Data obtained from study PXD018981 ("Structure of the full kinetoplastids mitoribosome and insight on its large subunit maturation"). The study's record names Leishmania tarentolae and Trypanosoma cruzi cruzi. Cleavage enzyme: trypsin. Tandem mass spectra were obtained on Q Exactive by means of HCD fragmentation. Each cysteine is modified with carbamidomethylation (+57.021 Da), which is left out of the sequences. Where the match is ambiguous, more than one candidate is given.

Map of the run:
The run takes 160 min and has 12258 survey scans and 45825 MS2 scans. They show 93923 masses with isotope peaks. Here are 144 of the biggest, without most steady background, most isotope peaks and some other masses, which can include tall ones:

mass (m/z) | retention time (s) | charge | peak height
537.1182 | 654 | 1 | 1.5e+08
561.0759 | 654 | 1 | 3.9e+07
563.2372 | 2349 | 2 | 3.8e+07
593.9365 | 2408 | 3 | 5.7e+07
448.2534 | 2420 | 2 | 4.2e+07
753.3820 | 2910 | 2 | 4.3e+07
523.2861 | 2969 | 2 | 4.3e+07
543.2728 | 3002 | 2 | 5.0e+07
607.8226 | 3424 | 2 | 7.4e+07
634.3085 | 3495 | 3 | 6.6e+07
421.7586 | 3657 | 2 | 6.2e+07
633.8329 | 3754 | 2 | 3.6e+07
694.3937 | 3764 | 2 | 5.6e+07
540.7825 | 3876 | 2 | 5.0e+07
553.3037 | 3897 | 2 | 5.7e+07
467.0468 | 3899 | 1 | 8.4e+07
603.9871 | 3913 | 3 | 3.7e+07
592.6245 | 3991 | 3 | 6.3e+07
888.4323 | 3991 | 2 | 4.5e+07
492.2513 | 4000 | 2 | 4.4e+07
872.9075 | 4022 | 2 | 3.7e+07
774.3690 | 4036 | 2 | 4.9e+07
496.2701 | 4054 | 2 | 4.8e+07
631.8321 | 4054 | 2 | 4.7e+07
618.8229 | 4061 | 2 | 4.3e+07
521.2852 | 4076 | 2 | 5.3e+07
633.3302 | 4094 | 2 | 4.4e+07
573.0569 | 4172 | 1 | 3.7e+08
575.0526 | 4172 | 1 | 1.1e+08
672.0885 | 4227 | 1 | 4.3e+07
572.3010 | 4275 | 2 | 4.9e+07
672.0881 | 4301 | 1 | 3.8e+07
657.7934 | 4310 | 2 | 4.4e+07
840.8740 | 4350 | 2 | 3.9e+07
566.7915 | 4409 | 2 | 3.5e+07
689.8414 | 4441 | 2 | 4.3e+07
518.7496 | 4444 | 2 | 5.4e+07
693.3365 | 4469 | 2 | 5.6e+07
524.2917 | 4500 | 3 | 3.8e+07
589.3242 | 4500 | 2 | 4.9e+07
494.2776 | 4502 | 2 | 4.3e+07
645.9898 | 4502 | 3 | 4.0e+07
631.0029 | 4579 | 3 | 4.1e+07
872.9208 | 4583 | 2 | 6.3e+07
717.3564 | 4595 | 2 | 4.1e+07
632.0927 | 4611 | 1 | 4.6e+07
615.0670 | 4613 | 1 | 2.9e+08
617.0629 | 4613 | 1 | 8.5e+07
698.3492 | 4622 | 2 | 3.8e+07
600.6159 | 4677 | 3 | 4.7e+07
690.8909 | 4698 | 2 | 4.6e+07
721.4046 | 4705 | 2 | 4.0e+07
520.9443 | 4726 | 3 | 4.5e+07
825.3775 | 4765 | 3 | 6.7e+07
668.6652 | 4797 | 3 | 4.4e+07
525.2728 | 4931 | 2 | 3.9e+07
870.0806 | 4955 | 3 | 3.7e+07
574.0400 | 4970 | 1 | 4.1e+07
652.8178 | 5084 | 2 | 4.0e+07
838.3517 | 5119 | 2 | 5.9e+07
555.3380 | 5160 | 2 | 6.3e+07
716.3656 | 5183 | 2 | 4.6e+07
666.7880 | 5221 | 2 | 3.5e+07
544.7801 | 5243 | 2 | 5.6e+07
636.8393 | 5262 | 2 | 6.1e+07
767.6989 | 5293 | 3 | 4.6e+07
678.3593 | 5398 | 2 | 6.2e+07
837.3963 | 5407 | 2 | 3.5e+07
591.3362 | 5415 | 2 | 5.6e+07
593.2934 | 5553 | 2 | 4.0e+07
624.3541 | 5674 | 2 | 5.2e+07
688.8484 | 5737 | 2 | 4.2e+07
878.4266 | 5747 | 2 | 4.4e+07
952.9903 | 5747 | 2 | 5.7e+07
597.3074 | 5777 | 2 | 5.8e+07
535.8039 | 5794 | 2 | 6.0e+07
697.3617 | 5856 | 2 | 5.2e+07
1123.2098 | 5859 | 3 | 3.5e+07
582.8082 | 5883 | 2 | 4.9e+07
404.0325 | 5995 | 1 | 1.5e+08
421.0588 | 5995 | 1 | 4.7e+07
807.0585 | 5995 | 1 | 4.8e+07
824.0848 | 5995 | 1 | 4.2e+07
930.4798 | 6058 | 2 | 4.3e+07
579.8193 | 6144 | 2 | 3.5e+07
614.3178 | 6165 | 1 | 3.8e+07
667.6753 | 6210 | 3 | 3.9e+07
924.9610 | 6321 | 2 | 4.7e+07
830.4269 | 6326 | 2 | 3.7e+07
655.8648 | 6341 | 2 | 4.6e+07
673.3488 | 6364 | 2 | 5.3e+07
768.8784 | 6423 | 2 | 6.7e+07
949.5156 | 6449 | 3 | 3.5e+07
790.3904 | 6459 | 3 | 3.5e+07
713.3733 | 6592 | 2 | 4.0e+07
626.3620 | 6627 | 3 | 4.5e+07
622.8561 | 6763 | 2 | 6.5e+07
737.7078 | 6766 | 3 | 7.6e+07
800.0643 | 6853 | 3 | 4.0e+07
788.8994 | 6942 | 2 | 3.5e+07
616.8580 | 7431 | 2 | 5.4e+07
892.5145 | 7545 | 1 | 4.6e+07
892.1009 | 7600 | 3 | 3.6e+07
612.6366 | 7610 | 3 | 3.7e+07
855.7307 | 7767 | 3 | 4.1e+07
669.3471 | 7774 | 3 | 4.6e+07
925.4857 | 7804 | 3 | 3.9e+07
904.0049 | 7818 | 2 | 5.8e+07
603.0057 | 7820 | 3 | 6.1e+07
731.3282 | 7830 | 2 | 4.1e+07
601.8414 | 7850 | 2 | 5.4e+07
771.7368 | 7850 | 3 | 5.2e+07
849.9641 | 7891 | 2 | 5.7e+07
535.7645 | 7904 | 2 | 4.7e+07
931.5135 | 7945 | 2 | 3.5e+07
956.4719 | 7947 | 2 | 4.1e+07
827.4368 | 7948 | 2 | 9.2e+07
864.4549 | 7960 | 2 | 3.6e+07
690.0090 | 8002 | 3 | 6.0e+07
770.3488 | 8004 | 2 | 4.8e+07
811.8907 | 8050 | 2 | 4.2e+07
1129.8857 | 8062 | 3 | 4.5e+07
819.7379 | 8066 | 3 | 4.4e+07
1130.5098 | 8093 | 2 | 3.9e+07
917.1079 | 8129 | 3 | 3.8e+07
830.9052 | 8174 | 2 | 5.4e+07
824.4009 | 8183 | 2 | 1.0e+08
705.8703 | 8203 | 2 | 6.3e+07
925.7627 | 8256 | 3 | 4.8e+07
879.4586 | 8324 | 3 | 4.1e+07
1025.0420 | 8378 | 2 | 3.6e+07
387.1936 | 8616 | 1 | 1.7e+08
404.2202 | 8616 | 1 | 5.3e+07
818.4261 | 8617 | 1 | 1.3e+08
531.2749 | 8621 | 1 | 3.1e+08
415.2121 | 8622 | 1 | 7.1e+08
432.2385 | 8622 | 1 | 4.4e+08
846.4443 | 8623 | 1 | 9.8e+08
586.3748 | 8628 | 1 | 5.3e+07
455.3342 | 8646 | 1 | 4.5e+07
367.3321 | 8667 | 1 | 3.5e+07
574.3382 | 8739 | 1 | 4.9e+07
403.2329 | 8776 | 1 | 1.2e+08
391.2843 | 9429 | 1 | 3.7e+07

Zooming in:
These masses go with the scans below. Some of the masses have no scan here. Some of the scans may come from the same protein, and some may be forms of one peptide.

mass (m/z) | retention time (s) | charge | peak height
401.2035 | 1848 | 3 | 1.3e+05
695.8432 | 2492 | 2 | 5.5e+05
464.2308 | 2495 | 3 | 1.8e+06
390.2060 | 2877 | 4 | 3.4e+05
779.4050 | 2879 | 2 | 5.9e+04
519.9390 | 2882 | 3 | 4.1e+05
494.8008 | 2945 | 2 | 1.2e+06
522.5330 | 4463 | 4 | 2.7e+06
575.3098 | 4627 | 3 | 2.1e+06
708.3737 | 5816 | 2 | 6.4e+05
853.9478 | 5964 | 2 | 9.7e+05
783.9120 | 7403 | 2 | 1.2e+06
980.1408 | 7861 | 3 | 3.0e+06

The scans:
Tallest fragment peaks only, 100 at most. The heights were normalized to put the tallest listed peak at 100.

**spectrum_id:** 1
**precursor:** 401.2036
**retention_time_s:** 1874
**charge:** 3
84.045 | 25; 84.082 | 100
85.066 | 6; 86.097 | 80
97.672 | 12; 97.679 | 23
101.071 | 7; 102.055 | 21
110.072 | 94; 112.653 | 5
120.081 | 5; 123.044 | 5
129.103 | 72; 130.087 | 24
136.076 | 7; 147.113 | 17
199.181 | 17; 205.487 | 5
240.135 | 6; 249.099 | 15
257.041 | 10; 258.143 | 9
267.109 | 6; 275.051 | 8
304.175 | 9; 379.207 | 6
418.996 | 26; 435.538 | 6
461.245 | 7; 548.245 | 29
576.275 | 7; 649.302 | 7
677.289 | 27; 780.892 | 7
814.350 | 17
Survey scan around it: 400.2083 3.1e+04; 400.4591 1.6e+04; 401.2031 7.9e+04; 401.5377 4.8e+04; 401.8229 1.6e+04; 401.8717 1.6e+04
Assigned peaks:
147.113 → y1
304.175 → b2
548.245 → b4
677.289 → b5
814.350 → b6
129.103 → y1-H2O
130.087 → y1-NH3
258.143 → y2-NH3
249.099 → internal-EH-H2O
267.109 → internal-EH
379.207 → internal-HIQ
84.045 → imm(E-H2O)
84.082 → imm(K-NH3)
86.097 → imm(L/I)
101.071 → imm(Q)
102.055 → imm(E)
110.072 → imm(H)
120.081 → imm(F)
Top candidate: RFEDEHIQK - 0.99
From: Heat shock 70-related protein 1, mitochondrial, putative (LtaPh_3024981, A0A640KMB0)

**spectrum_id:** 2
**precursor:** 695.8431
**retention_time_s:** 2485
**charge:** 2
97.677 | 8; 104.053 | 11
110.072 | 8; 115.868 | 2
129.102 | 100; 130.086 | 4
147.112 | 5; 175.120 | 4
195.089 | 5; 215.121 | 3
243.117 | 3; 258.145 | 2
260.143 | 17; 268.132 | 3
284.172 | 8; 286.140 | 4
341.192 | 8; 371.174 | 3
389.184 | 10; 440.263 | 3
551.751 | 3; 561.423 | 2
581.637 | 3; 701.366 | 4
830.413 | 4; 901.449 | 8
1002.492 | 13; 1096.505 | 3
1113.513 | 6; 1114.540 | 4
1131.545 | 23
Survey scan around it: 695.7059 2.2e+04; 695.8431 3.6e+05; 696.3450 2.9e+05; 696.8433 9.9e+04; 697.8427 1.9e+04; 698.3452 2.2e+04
Assigned peaks:
147.112 → y1
284.172 → y2
341.192 → y3
440.263 → y4
701.366 → y6
830.413 → y7
901.449 → y8
1002.492 → y9
1131.545 → y10
260.143 → b2
389.184 → b3
129.102 → y1-H2O
130.086 → y1-NH3
1113.513 → y10-H2O
243.117 → b2-NH3
371.174 → b3-H2O
195.089 → internal-GH
258.145 → internal-KE
104.053 → imm(M)
110.072 → imm(H)
Top candidate: MKETAENFVGHK - 0.99
From: Heat shock 70-related protein 1, mitochondrial, putative (LtaPh_3024981, A0A640KMB0)

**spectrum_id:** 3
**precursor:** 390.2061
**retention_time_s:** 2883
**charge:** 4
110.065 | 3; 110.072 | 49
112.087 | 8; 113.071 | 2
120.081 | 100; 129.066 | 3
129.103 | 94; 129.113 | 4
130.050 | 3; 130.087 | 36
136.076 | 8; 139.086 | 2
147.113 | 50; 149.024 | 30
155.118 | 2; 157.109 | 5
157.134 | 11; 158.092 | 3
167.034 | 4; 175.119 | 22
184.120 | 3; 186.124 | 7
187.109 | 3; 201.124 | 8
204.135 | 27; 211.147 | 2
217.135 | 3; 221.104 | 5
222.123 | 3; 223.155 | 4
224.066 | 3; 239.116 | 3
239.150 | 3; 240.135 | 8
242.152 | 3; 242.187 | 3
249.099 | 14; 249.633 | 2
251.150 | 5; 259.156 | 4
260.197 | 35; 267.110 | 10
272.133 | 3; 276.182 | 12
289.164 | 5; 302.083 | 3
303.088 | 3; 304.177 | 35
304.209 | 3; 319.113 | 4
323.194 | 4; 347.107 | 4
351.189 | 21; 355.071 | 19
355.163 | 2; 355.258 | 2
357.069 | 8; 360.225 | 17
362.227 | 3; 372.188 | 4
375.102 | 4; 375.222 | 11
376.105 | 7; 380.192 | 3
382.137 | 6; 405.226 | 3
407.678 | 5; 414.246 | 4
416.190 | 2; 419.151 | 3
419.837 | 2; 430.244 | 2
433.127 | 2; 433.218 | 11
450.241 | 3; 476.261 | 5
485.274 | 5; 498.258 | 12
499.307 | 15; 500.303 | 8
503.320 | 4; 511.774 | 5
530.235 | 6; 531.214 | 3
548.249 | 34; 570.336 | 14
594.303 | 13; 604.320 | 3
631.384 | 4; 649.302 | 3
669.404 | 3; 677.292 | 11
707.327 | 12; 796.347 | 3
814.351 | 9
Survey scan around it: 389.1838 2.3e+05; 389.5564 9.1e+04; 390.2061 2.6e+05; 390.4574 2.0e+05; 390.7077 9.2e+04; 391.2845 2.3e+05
Compared with scan 1, this peptide measures about 356.21 Da heavier. Shared peaks include that scan's b2, b4, b5, b6 and y1.
Assigned peaks:
147.113 → y1
260.197 → y2
375.222 → y3
503.320 → y4
631.384 → y5
304.177 → b2
433.218 → b3
548.249 → b4
677.292 → b5
814.351 → b6
407.678 → b6^2
129.103 → y1-H2O
130.087 → y1-NH3
242.187 → y2-H2O
416.190 → b3-NH3
530.235 → b4-H2O
796.347 → b6-H2O
129.113 → a1
276.182 → a2
405.226 → a3
223.155 → internal-HI-CO
239.116 → internal-EH-CO
242.152 → internal-IQ
249.099 → internal-EH-H2O
251.150 → internal-HI
267.110 → internal-EH
372.188 → internal-QKD
380.192 → internal-EHI
382.137 → internal-DEH
485.274 → internal-IQKD
110.072 → imm(H)
112.087 → imm(R-NH3)
120.081 → imm(F)
Top candidate: RFEDEHIQKDIK - 0.99
From: Heat shock 70-related protein 1, mitochondrial, putative (LtaPh_3024981, A0A640KMB0)

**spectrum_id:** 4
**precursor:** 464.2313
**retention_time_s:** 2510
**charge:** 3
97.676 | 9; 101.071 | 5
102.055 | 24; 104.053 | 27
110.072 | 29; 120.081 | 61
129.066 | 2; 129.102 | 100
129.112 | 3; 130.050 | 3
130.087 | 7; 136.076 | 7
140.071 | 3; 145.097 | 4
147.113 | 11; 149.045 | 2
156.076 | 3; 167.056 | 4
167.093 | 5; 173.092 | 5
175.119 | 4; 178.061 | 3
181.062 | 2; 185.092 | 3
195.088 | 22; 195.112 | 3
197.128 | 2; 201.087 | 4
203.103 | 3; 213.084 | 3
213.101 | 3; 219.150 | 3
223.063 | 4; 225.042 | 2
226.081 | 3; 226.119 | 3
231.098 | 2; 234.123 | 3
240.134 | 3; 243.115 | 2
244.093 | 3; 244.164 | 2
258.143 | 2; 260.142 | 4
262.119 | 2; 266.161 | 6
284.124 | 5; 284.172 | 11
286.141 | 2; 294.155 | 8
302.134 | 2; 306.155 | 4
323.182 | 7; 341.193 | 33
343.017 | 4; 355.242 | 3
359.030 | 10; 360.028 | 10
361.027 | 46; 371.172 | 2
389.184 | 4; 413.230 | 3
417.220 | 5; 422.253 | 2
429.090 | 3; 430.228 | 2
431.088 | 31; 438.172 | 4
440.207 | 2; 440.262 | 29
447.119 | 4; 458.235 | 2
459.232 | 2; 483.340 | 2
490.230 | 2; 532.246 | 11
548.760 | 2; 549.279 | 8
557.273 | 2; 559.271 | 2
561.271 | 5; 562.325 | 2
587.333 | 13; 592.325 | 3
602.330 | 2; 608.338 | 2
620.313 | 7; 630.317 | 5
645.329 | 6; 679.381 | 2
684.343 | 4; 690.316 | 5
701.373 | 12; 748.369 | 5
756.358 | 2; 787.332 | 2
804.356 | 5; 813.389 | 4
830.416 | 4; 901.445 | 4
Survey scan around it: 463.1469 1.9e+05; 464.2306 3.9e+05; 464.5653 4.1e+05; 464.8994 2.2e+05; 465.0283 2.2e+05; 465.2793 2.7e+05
Same neutral mass as scan 2, at another charge and at about the same time. Shared peaks include scan 2's b3, y1, y2, y3, y4, y6, y7 and y8.
Assigned peaks:
147.113 → y1
284.172 → y2
341.193 → y3
440.262 → y4
587.333 → y5
701.373 → y6
830.416 → y7
901.445 → y8
630.317 → y11^2
260.142 → b2
389.184 → b3
490.230 → b4
561.271 → b5
690.316 → b6
804.356 → b7
129.102 → y1-H2O
130.087 → y1-NH3
266.161 → y2-H2O
323.182 → y3-H2O
422.253 → y4-H2O
684.343 → y6-NH3
813.389 → y7-NH3
557.273 → y10-H2O^2
243.115 → b2-NH3
371.172 → b3-H2O
787.332 → b7-NH3
284.124 → internal-ETA-H2O
294.155 → internal-VGH
302.134 → internal-ETA
430.228 → internal-KETA
102.055 → imm(E)
104.053 → imm(M)
110.072 → imm(H)
120.081 → imm(F)
Top candidate: MKETAENFVGHK - 0.99
From: Heat shock 70-related protein 1, mitochondrial, putative (LtaPh_3024981, A0A640KMB0)

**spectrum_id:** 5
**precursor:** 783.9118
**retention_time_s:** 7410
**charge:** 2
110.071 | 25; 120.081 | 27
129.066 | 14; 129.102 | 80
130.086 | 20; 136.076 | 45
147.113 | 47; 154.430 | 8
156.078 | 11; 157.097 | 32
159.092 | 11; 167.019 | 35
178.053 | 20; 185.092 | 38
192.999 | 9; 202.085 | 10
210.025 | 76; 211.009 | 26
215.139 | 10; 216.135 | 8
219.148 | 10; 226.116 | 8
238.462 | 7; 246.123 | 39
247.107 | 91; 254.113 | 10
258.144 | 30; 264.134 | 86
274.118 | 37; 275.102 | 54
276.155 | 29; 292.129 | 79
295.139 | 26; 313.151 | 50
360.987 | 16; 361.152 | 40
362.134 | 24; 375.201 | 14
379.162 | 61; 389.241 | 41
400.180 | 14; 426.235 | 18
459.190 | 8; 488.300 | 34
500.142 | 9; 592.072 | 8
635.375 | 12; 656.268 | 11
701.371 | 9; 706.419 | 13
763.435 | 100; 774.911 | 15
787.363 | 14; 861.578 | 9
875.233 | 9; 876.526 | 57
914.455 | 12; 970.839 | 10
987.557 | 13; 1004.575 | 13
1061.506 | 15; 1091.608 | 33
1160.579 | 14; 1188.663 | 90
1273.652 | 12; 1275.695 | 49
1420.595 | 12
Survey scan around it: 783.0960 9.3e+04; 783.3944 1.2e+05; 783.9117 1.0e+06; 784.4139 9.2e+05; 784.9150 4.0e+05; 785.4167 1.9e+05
Assigned peaks:
147.113 → y1
276.155 → y2
389.241 → y3
635.375 → y5
706.419 → y6
763.435 → y7
876.526 → y8
1004.575 → y9
1091.608 → y10
1188.663 → y11
1275.695 → y12
292.129 → b2
379.162 → b3
129.102 → y1-H2O
130.086 → y1-NH3
258.144 → y2-H2O
987.557 → y9-NH3
274.118 → b2-H2O
275.102 → b2-NH3
361.152 → b3-H2O
362.134 → b3-NH3
459.190 → b4-NH3
787.363 → b7-NH3
1061.506 → b10-H2O
1160.579 → b11-H2O
1273.652 → b12-H2O
264.134 → a2
774.911 → precursor-H2O^2
129.066 → internal-GA
157.097 → internal-SP-CO
185.092 → internal-SP
295.139 → internal-PSQ-H2O
313.151 → internal-PSQ
375.201 → internal-GAFV
400.180 → internal-SPSQ
426.235 → internal-PSQI
120.081 → imm(F)
136.076 → imm(Y)
Top candidate: QYSPSQIGAFVLEK - 0.99
From: Heat shock 70-related protein 1, mitochondrial, putative (LtaPh_3024981, A0A640KMB0)

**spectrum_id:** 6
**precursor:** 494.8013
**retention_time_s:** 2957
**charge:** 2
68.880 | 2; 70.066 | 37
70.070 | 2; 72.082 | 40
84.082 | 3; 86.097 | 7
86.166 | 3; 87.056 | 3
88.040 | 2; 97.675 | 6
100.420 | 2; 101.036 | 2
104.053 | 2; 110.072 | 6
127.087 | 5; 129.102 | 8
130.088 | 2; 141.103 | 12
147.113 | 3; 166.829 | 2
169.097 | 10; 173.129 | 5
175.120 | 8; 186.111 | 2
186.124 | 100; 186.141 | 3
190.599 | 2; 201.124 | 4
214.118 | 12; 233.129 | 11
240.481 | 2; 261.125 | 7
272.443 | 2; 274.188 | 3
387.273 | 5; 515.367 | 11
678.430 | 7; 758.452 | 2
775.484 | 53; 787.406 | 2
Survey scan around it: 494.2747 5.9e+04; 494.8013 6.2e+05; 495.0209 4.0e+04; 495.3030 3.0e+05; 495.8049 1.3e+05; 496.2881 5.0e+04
Assigned peaks:
175.120 → y1
274.188 → y2
387.273 → y3
515.367 → y4
678.430 → y5
775.484 → y6
214.118 → b2
758.452 → y6-NH3
87.056 → a1
186.124 → a2
233.129 → internal-PY-CO
261.125 → internal-PY
70.066 → imm(P)
72.082 → imm(V)
84.082 → imm(K-NH3)
86.097 → imm(L/I)
Top candidate: NVPYKIVR - 0.99
From: Heat shock 70-related protein 1, mitochondrial, putative (LtaPh_3024981, A0A640KMB0)

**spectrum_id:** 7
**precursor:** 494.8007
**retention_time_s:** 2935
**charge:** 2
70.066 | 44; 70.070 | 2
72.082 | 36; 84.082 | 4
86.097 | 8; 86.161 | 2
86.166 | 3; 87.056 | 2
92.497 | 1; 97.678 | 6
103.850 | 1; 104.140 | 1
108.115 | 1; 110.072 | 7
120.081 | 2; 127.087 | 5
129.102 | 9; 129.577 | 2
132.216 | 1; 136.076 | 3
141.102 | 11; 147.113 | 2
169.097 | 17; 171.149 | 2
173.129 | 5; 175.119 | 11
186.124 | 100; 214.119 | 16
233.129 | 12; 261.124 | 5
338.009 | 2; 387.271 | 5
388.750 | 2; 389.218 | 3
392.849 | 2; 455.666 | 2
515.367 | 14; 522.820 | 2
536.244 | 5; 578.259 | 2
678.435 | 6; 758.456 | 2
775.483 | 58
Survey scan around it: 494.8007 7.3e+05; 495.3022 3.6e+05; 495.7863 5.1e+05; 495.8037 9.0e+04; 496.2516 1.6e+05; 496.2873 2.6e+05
The same precursor as scan 6 and at about the same time. Shared peaks include that scan's b2, y1, y3, y4, y5 and y6.
Assigned peaks:
175.119 → y1
387.271 → y3
515.367 → y4
678.435 → y5
775.483 → y6
214.119 → b2
758.456 → y6-NH3
87.056 → a1
186.124 → a2
233.129 → internal-PY-CO
261.124 → internal-PY
389.218 → internal-PYK
70.066 → imm(P)
72.082 → imm(V)
84.082 → imm(K-NH3)
86.097 → imm(L/I)
136.076 → imm(Y)
Top candidate: NVPYKIVR - 0.99
From: Heat shock 70-related protein 1, mitochondrial, putative (LtaPh_3024981, A0A640KMB0)

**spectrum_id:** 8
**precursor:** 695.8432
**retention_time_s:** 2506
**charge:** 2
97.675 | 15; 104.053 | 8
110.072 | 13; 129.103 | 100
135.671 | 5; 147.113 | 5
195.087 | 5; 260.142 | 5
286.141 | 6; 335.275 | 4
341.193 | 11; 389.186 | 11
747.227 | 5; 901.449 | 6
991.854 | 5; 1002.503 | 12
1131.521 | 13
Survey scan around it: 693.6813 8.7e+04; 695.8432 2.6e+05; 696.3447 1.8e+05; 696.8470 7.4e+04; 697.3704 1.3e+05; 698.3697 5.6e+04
The same precursor as scan 2 and at about the same time. Recurring here: that scan's b2, b3, y1, y3, y8, y9 and y10.
Assigned peaks:
147.113 → y1
341.193 → y3
901.449 → y8
1002.503 → y9
1131.521 → y10
260.142 → b2
389.186 → b3
129.103 → y1-H2O
104.053 → imm(M)
110.072 → imm(H)
Top candidate: MKETAENFVGHK - 0.90
From: Heat shock 70-related protein 1, mitochondrial, putative (LtaPh_3024981, A0A640KMB0)

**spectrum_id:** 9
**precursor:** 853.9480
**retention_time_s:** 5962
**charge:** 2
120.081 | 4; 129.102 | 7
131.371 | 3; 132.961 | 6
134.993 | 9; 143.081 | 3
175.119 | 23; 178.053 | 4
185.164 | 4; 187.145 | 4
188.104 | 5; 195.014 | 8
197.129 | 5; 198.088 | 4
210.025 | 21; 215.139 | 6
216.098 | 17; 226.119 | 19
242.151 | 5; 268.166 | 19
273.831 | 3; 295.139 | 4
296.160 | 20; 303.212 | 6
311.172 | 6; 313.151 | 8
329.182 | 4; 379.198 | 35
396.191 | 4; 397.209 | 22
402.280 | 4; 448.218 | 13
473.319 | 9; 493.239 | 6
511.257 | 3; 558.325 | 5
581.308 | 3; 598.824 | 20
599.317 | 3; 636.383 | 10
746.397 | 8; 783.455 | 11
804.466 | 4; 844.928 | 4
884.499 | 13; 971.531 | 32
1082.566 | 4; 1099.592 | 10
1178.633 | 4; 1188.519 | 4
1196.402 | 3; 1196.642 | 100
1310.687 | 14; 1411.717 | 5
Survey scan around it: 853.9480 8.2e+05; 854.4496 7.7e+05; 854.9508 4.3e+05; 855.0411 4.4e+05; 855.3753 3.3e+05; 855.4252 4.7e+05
Assigned peaks:
175.119 → y1
303.212 → y2
402.280 → y3
473.319 → y4
636.383 → y5
783.455 → y6
884.499 → y7
971.531 → y8
1099.592 → y9
1196.642 → y10
598.824 → y10^2
1310.687 → y11
296.160 → b3
397.209 → b4
1082.566 → y9-NH3
1178.633 → y10-H2O
379.198 → b4-H2O
493.239 → b5-H2O
268.166 → a3
187.145 → internal-IT-CO
188.104 → internal-TN-CO
197.129 → internal-IT-H2O
198.088 → internal-TN-H2O
215.139 → internal-IT
216.098 → internal-TN
226.119 → internal-PQ
295.139 → internal-TNP-H2O
311.172 → internal-ITN-H2O
313.151 → internal-TNP
329.182 → internal-ITN
120.081 → imm(F)
Top candidate: [Gln->pyro-Glu]-QAITNPQSTFYAVKR - 0.99
From: Heat shock 70-related protein 1, mitochondrial, putative (LtaPh_3024981, A0A640KMB0)

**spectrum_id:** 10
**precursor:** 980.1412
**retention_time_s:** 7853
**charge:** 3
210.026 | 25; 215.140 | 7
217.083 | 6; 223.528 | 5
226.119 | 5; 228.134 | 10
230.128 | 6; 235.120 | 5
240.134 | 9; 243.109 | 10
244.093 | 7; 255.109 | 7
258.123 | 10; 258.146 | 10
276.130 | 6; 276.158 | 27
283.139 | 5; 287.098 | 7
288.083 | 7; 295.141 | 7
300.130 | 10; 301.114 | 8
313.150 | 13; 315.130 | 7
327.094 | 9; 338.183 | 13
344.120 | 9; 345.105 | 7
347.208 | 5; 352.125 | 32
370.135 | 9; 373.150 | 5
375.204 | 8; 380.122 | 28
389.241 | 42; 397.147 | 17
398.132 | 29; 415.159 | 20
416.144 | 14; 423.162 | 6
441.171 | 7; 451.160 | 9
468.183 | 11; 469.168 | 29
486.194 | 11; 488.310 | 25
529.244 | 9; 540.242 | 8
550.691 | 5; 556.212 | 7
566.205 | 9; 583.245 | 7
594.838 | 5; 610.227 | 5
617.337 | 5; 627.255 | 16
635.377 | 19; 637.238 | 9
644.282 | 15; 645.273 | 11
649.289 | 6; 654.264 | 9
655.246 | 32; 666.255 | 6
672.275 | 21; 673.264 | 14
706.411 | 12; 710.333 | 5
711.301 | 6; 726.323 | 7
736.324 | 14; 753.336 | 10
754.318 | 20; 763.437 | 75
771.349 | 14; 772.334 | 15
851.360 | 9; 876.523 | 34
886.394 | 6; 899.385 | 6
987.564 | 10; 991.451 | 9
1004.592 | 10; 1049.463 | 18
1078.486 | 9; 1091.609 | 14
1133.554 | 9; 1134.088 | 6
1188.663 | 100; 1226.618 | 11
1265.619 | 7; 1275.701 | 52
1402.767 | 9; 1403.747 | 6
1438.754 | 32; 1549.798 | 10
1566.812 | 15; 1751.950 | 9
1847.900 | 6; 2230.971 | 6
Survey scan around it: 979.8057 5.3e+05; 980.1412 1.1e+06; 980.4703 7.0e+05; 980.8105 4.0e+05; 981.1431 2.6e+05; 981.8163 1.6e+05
Assigned peaks:
276.158 → y2
389.241 → y3
488.310 → y4
635.377 → y5
706.411 → y6
763.437 → y7
876.523 → y8
1004.592 → y9
1091.609 → y10
1188.663 → y11
594.838 → y11^2
1275.701 → y12
1438.754 → y13
1566.812 → y14
1751.950 → y16
1133.554 → y21^2
1226.618 → y22^2
243.109 → b3
300.130 → b4
415.159 → b5
486.194 → b6
672.275 → b7
771.349 → b8
899.385 → b9
258.146 → y2-H2O
987.564 → y9-NH3
1549.798 → y14-NH3
397.147 → b5-H2O
398.132 → b5-NH3
468.183 → b6-H2O
469.168 → b6-NH3
654.264 → b7-H2O
655.246 → b7-NH3
753.336 → b8-H2O
754.318 → b8-NH3
644.282 → a7
228.134 → internal-VQ
230.128 → internal-AW-CO
244.093 → internal-QD
258.123 → internal-AW
287.098 → internal-NGD
288.083 → internal-DGN[Deamidated]
295.141 → internal-PSQ-H2O
301.114 → internal-QDG
313.150 → internal-PSQ
344.120 → internal-GNGD
345.105 → internal-DGN[Deamidated]G
373.150 → internal-DAW
375.204 → internal-GAFV
416.144 → internal-QDGN[Deamidated]
529.244 → internal-WVQD
Top candidate: AGNGDAWVQDGN[Deamidated]GKQYSPSQIGAFVLEK isolated at M+1 - 0.85; or none of these - 0.15
From: Heat shock 70-related protein 1, mitochondrial, putative (LtaPh_3024981, A0A640KMB0)

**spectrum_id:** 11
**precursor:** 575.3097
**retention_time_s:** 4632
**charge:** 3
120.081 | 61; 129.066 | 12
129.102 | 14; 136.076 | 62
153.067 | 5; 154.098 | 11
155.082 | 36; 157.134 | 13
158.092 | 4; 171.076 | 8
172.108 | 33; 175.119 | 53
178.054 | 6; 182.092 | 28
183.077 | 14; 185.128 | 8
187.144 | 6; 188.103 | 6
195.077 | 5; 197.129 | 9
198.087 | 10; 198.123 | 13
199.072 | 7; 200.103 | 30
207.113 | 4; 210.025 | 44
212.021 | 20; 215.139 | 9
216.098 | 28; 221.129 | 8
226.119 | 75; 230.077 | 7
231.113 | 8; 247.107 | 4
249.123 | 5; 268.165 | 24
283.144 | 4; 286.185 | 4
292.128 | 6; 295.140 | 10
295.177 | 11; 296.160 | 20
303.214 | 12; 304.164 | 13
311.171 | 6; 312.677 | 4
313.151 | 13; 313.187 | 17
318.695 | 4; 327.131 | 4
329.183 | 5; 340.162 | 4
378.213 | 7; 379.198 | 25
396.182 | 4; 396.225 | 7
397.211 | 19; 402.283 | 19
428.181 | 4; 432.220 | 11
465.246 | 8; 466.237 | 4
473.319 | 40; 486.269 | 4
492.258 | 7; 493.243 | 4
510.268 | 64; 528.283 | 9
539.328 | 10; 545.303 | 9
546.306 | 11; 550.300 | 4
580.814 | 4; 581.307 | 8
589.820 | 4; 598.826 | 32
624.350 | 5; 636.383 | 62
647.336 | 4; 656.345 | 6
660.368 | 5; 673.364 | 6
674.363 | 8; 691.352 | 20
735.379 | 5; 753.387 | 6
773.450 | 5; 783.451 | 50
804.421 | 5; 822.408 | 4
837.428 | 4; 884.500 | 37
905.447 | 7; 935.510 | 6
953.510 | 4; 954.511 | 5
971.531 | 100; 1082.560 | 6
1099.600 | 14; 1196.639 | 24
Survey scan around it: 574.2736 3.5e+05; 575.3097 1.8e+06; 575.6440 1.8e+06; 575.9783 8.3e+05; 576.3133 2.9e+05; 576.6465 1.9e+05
Relative to scan 9, this peptide measures about 17.03 Da heavier. Recurring here: scan 9's y4, y5, y6, y7, y8, y9, y10 and y10^2. Shifted by that mass: scan 9's b3 to 313.187.
Assigned peaks:
175.119 → y1
303.214 → y2
402.283 → y3
473.319 → y4
636.383 → y5
318.695 → y5^2
783.451 → y6
884.500 → y7
971.531 → y8
486.269 → y8^2
1099.600 → y9
550.300 → y9^2
1196.639 → y10
598.826 → y10^2
200.103 → b2
313.187 → b3
528.283 → b5
753.387 → b7
158.092 → y1-NH3
286.185 → y2-NH3
954.511 → y8-NH3
1082.560 → y9-NH3
589.820 → y10-H2O^2
647.336 → y11-NH3^2
182.092 → b2-H2O
183.077 → b2-NH3
295.177 → b3-H2O
296.160 → b3-NH3
396.225 → b4-H2O
397.211 → b4-NH3
510.268 → b5-H2O
735.379 → b7-H2O
822.408 → b8-H2O
172.108 → a2
157.134 → internal-AI-CO
185.128 → internal-AI
187.144 → internal-IT-CO
188.103 → internal-TN-CO
197.129 → internal-IT-H2O
198.087 → internal-TN-H2O
198.123 → internal-PQ-CO
215.139 → internal-IT
216.098 → internal-TN
221.129 → internal-TF-CO
226.119 → internal-PQ
231.113 → internal-TF-H2O
249.123 → internal-TF
295.140 → internal-TNP-H2O
311.171 → internal-ITN-H2O
313.151 → internal-TNP
329.183 → internal-ITN
340.162 → internal-NPQ
120.081 → imm(F)
136.076 → imm(Y)
Top candidate: QAITNPQSTFYAVKR - 0.99
From: Heat shock 70-related protein 1, mitochondrial, putative (LtaPh_3024981, A0A640KMB0)

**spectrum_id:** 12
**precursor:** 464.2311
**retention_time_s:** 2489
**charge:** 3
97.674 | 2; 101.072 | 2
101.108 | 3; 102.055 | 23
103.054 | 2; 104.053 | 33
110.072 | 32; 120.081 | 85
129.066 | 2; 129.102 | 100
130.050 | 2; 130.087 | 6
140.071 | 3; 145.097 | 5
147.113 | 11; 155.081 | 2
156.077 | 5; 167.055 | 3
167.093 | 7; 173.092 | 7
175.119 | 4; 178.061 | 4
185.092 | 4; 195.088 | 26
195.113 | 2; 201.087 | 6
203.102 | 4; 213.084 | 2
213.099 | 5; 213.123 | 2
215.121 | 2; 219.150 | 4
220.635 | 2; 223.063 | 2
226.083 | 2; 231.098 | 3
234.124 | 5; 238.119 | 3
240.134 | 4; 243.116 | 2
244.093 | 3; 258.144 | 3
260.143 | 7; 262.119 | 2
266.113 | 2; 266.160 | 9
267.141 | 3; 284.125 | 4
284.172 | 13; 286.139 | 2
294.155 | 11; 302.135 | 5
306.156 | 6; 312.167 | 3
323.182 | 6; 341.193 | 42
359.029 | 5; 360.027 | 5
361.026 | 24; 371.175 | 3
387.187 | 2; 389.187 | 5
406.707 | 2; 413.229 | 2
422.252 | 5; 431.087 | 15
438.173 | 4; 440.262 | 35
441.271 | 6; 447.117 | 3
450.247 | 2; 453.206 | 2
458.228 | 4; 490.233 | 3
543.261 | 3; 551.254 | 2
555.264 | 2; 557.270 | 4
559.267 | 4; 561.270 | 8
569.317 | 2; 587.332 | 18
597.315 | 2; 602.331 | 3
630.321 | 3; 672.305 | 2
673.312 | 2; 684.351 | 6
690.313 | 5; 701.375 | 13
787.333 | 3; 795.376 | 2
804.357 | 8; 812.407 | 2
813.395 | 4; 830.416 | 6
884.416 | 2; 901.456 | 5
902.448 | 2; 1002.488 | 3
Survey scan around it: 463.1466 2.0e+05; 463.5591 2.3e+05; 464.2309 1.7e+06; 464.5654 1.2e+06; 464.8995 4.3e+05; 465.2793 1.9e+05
Same neutral mass as scan 2, in a different charge state and at about the same time. Shared peaks include that scan's b3, y1, y2, y3, y4, y6, y7 and y8.
Assigned peaks:
147.113 → y1
284.172 → y2
341.193 → y3
440.262 → y4
220.635 → y4^2
587.332 → y5
701.375 → y6
830.416 → y7
901.456 → y8
630.321 → y11^2
260.143 → b2
389.187 → b3
490.233 → b4
561.270 → b5
690.313 → b6
804.357 → b7
129.102 → y1-H2O
130.087 → y1-NH3
266.160 → y2-H2O
323.182 → y3-H2O
422.252 → y4-H2O
684.351 → y6-NH3
812.407 → y7-H2O
813.395 → y7-NH3
406.707 → y7-H2O^2
557.270 → y10-H2O^2
243.116 → b2-NH3
371.175 → b3-H2O
543.261 → b5-H2O
672.305 → b6-H2O
787.333 → b7-NH3
458.228 → precursor-H2O^3
145.097 → internal-TA-CO
155.081 → internal-TA-H2O
167.093 → internal-GH-CO
173.092 → internal-TA
195.088 → internal-GH
201.087 → internal-AE
203.102 → internal-ET-CO
226.083 → internal-EN-H2O
231.098 → internal-ET
234.124 → internal-NF-CO
240.134 → internal-KE-H2O
244.093 → internal-EN
258.144 → internal-KE
262.119 → internal-NF
284.125 → internal-ETA-H2O
294.155 → internal-VGH
302.135 → internal-ETA
101.108 → imm(K)
102.055 → imm(E)
104.053 → imm(M)
110.072 → imm(H)
120.081 → imm(F)
Top candidate: MKETAENFVGHK - 0.99
From: Heat shock 70-related protein 1, mitochondrial, putative (LtaPh_3024981, A0A640KMB0)

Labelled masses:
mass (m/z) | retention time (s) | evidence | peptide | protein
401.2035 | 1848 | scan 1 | RFEDEHIQK | Heat shock 70-related protein 1, mitochondrial, putative (A0A640KMB0)
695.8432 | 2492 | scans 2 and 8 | MKETAENFVGHK | Heat shock 70-related protein 1, mitochondrial, putative (A0A640KMB0)
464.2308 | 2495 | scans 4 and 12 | MKETAENFVGHK | Heat shock 70-related protein 1, mitochondrial, putative (A0A640KMB0)
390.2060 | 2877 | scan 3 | RFEDEHIQKDIK | Heat shock 70-related protein 1, mitochondrial, putative (A0A640KMB0)
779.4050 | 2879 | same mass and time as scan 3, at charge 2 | RFEDEHIQKDIK | Heat shock 70-related protein 1, mitochondrial, putative (A0A640KMB0)
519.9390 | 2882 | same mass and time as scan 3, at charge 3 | RFEDEHIQKDIK | Heat shock 70-related protein 1, mitochondrial, putative (A0A640KMB0)
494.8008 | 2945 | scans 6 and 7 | NVPYKIVR | Heat shock 70-related protein 1, mitochondrial, putative (A0A640KMB0)
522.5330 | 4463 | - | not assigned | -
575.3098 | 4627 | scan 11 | QAITNPQSTFYAVKR | Heat shock 70-related protein 1, mitochondrial, putative (A0A640KMB0)
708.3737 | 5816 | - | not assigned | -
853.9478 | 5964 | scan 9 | [Gln->pyro-Glu]-QAITNPQSTFYAVKR | Heat shock 70-related protein 1, mitochondrial, putative (A0A640KMB0)
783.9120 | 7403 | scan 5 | QYSPSQIGAFVLEK | Heat shock 70-related protein 1, mitochondrial, putative (A0A640KMB0)
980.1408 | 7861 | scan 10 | AGNGDAWVQDGN[Deamidated]GKQYSPSQIGAFVLEK isolated at M+1 | Heat shock 70-related protein 1, mitochondrial, putative (A0A640KMB0)

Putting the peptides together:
- Scans 1, 2, 3, 4, 5, 6, 7, 8, 9, 10, 11 and 12: 7 peptides of Heat shock 70-related protein 1, mitochondrial, putative (LtaPh_3024981, A0A640KMB0). These scans cover residues 81-95 and 100-159 of its 660 residues.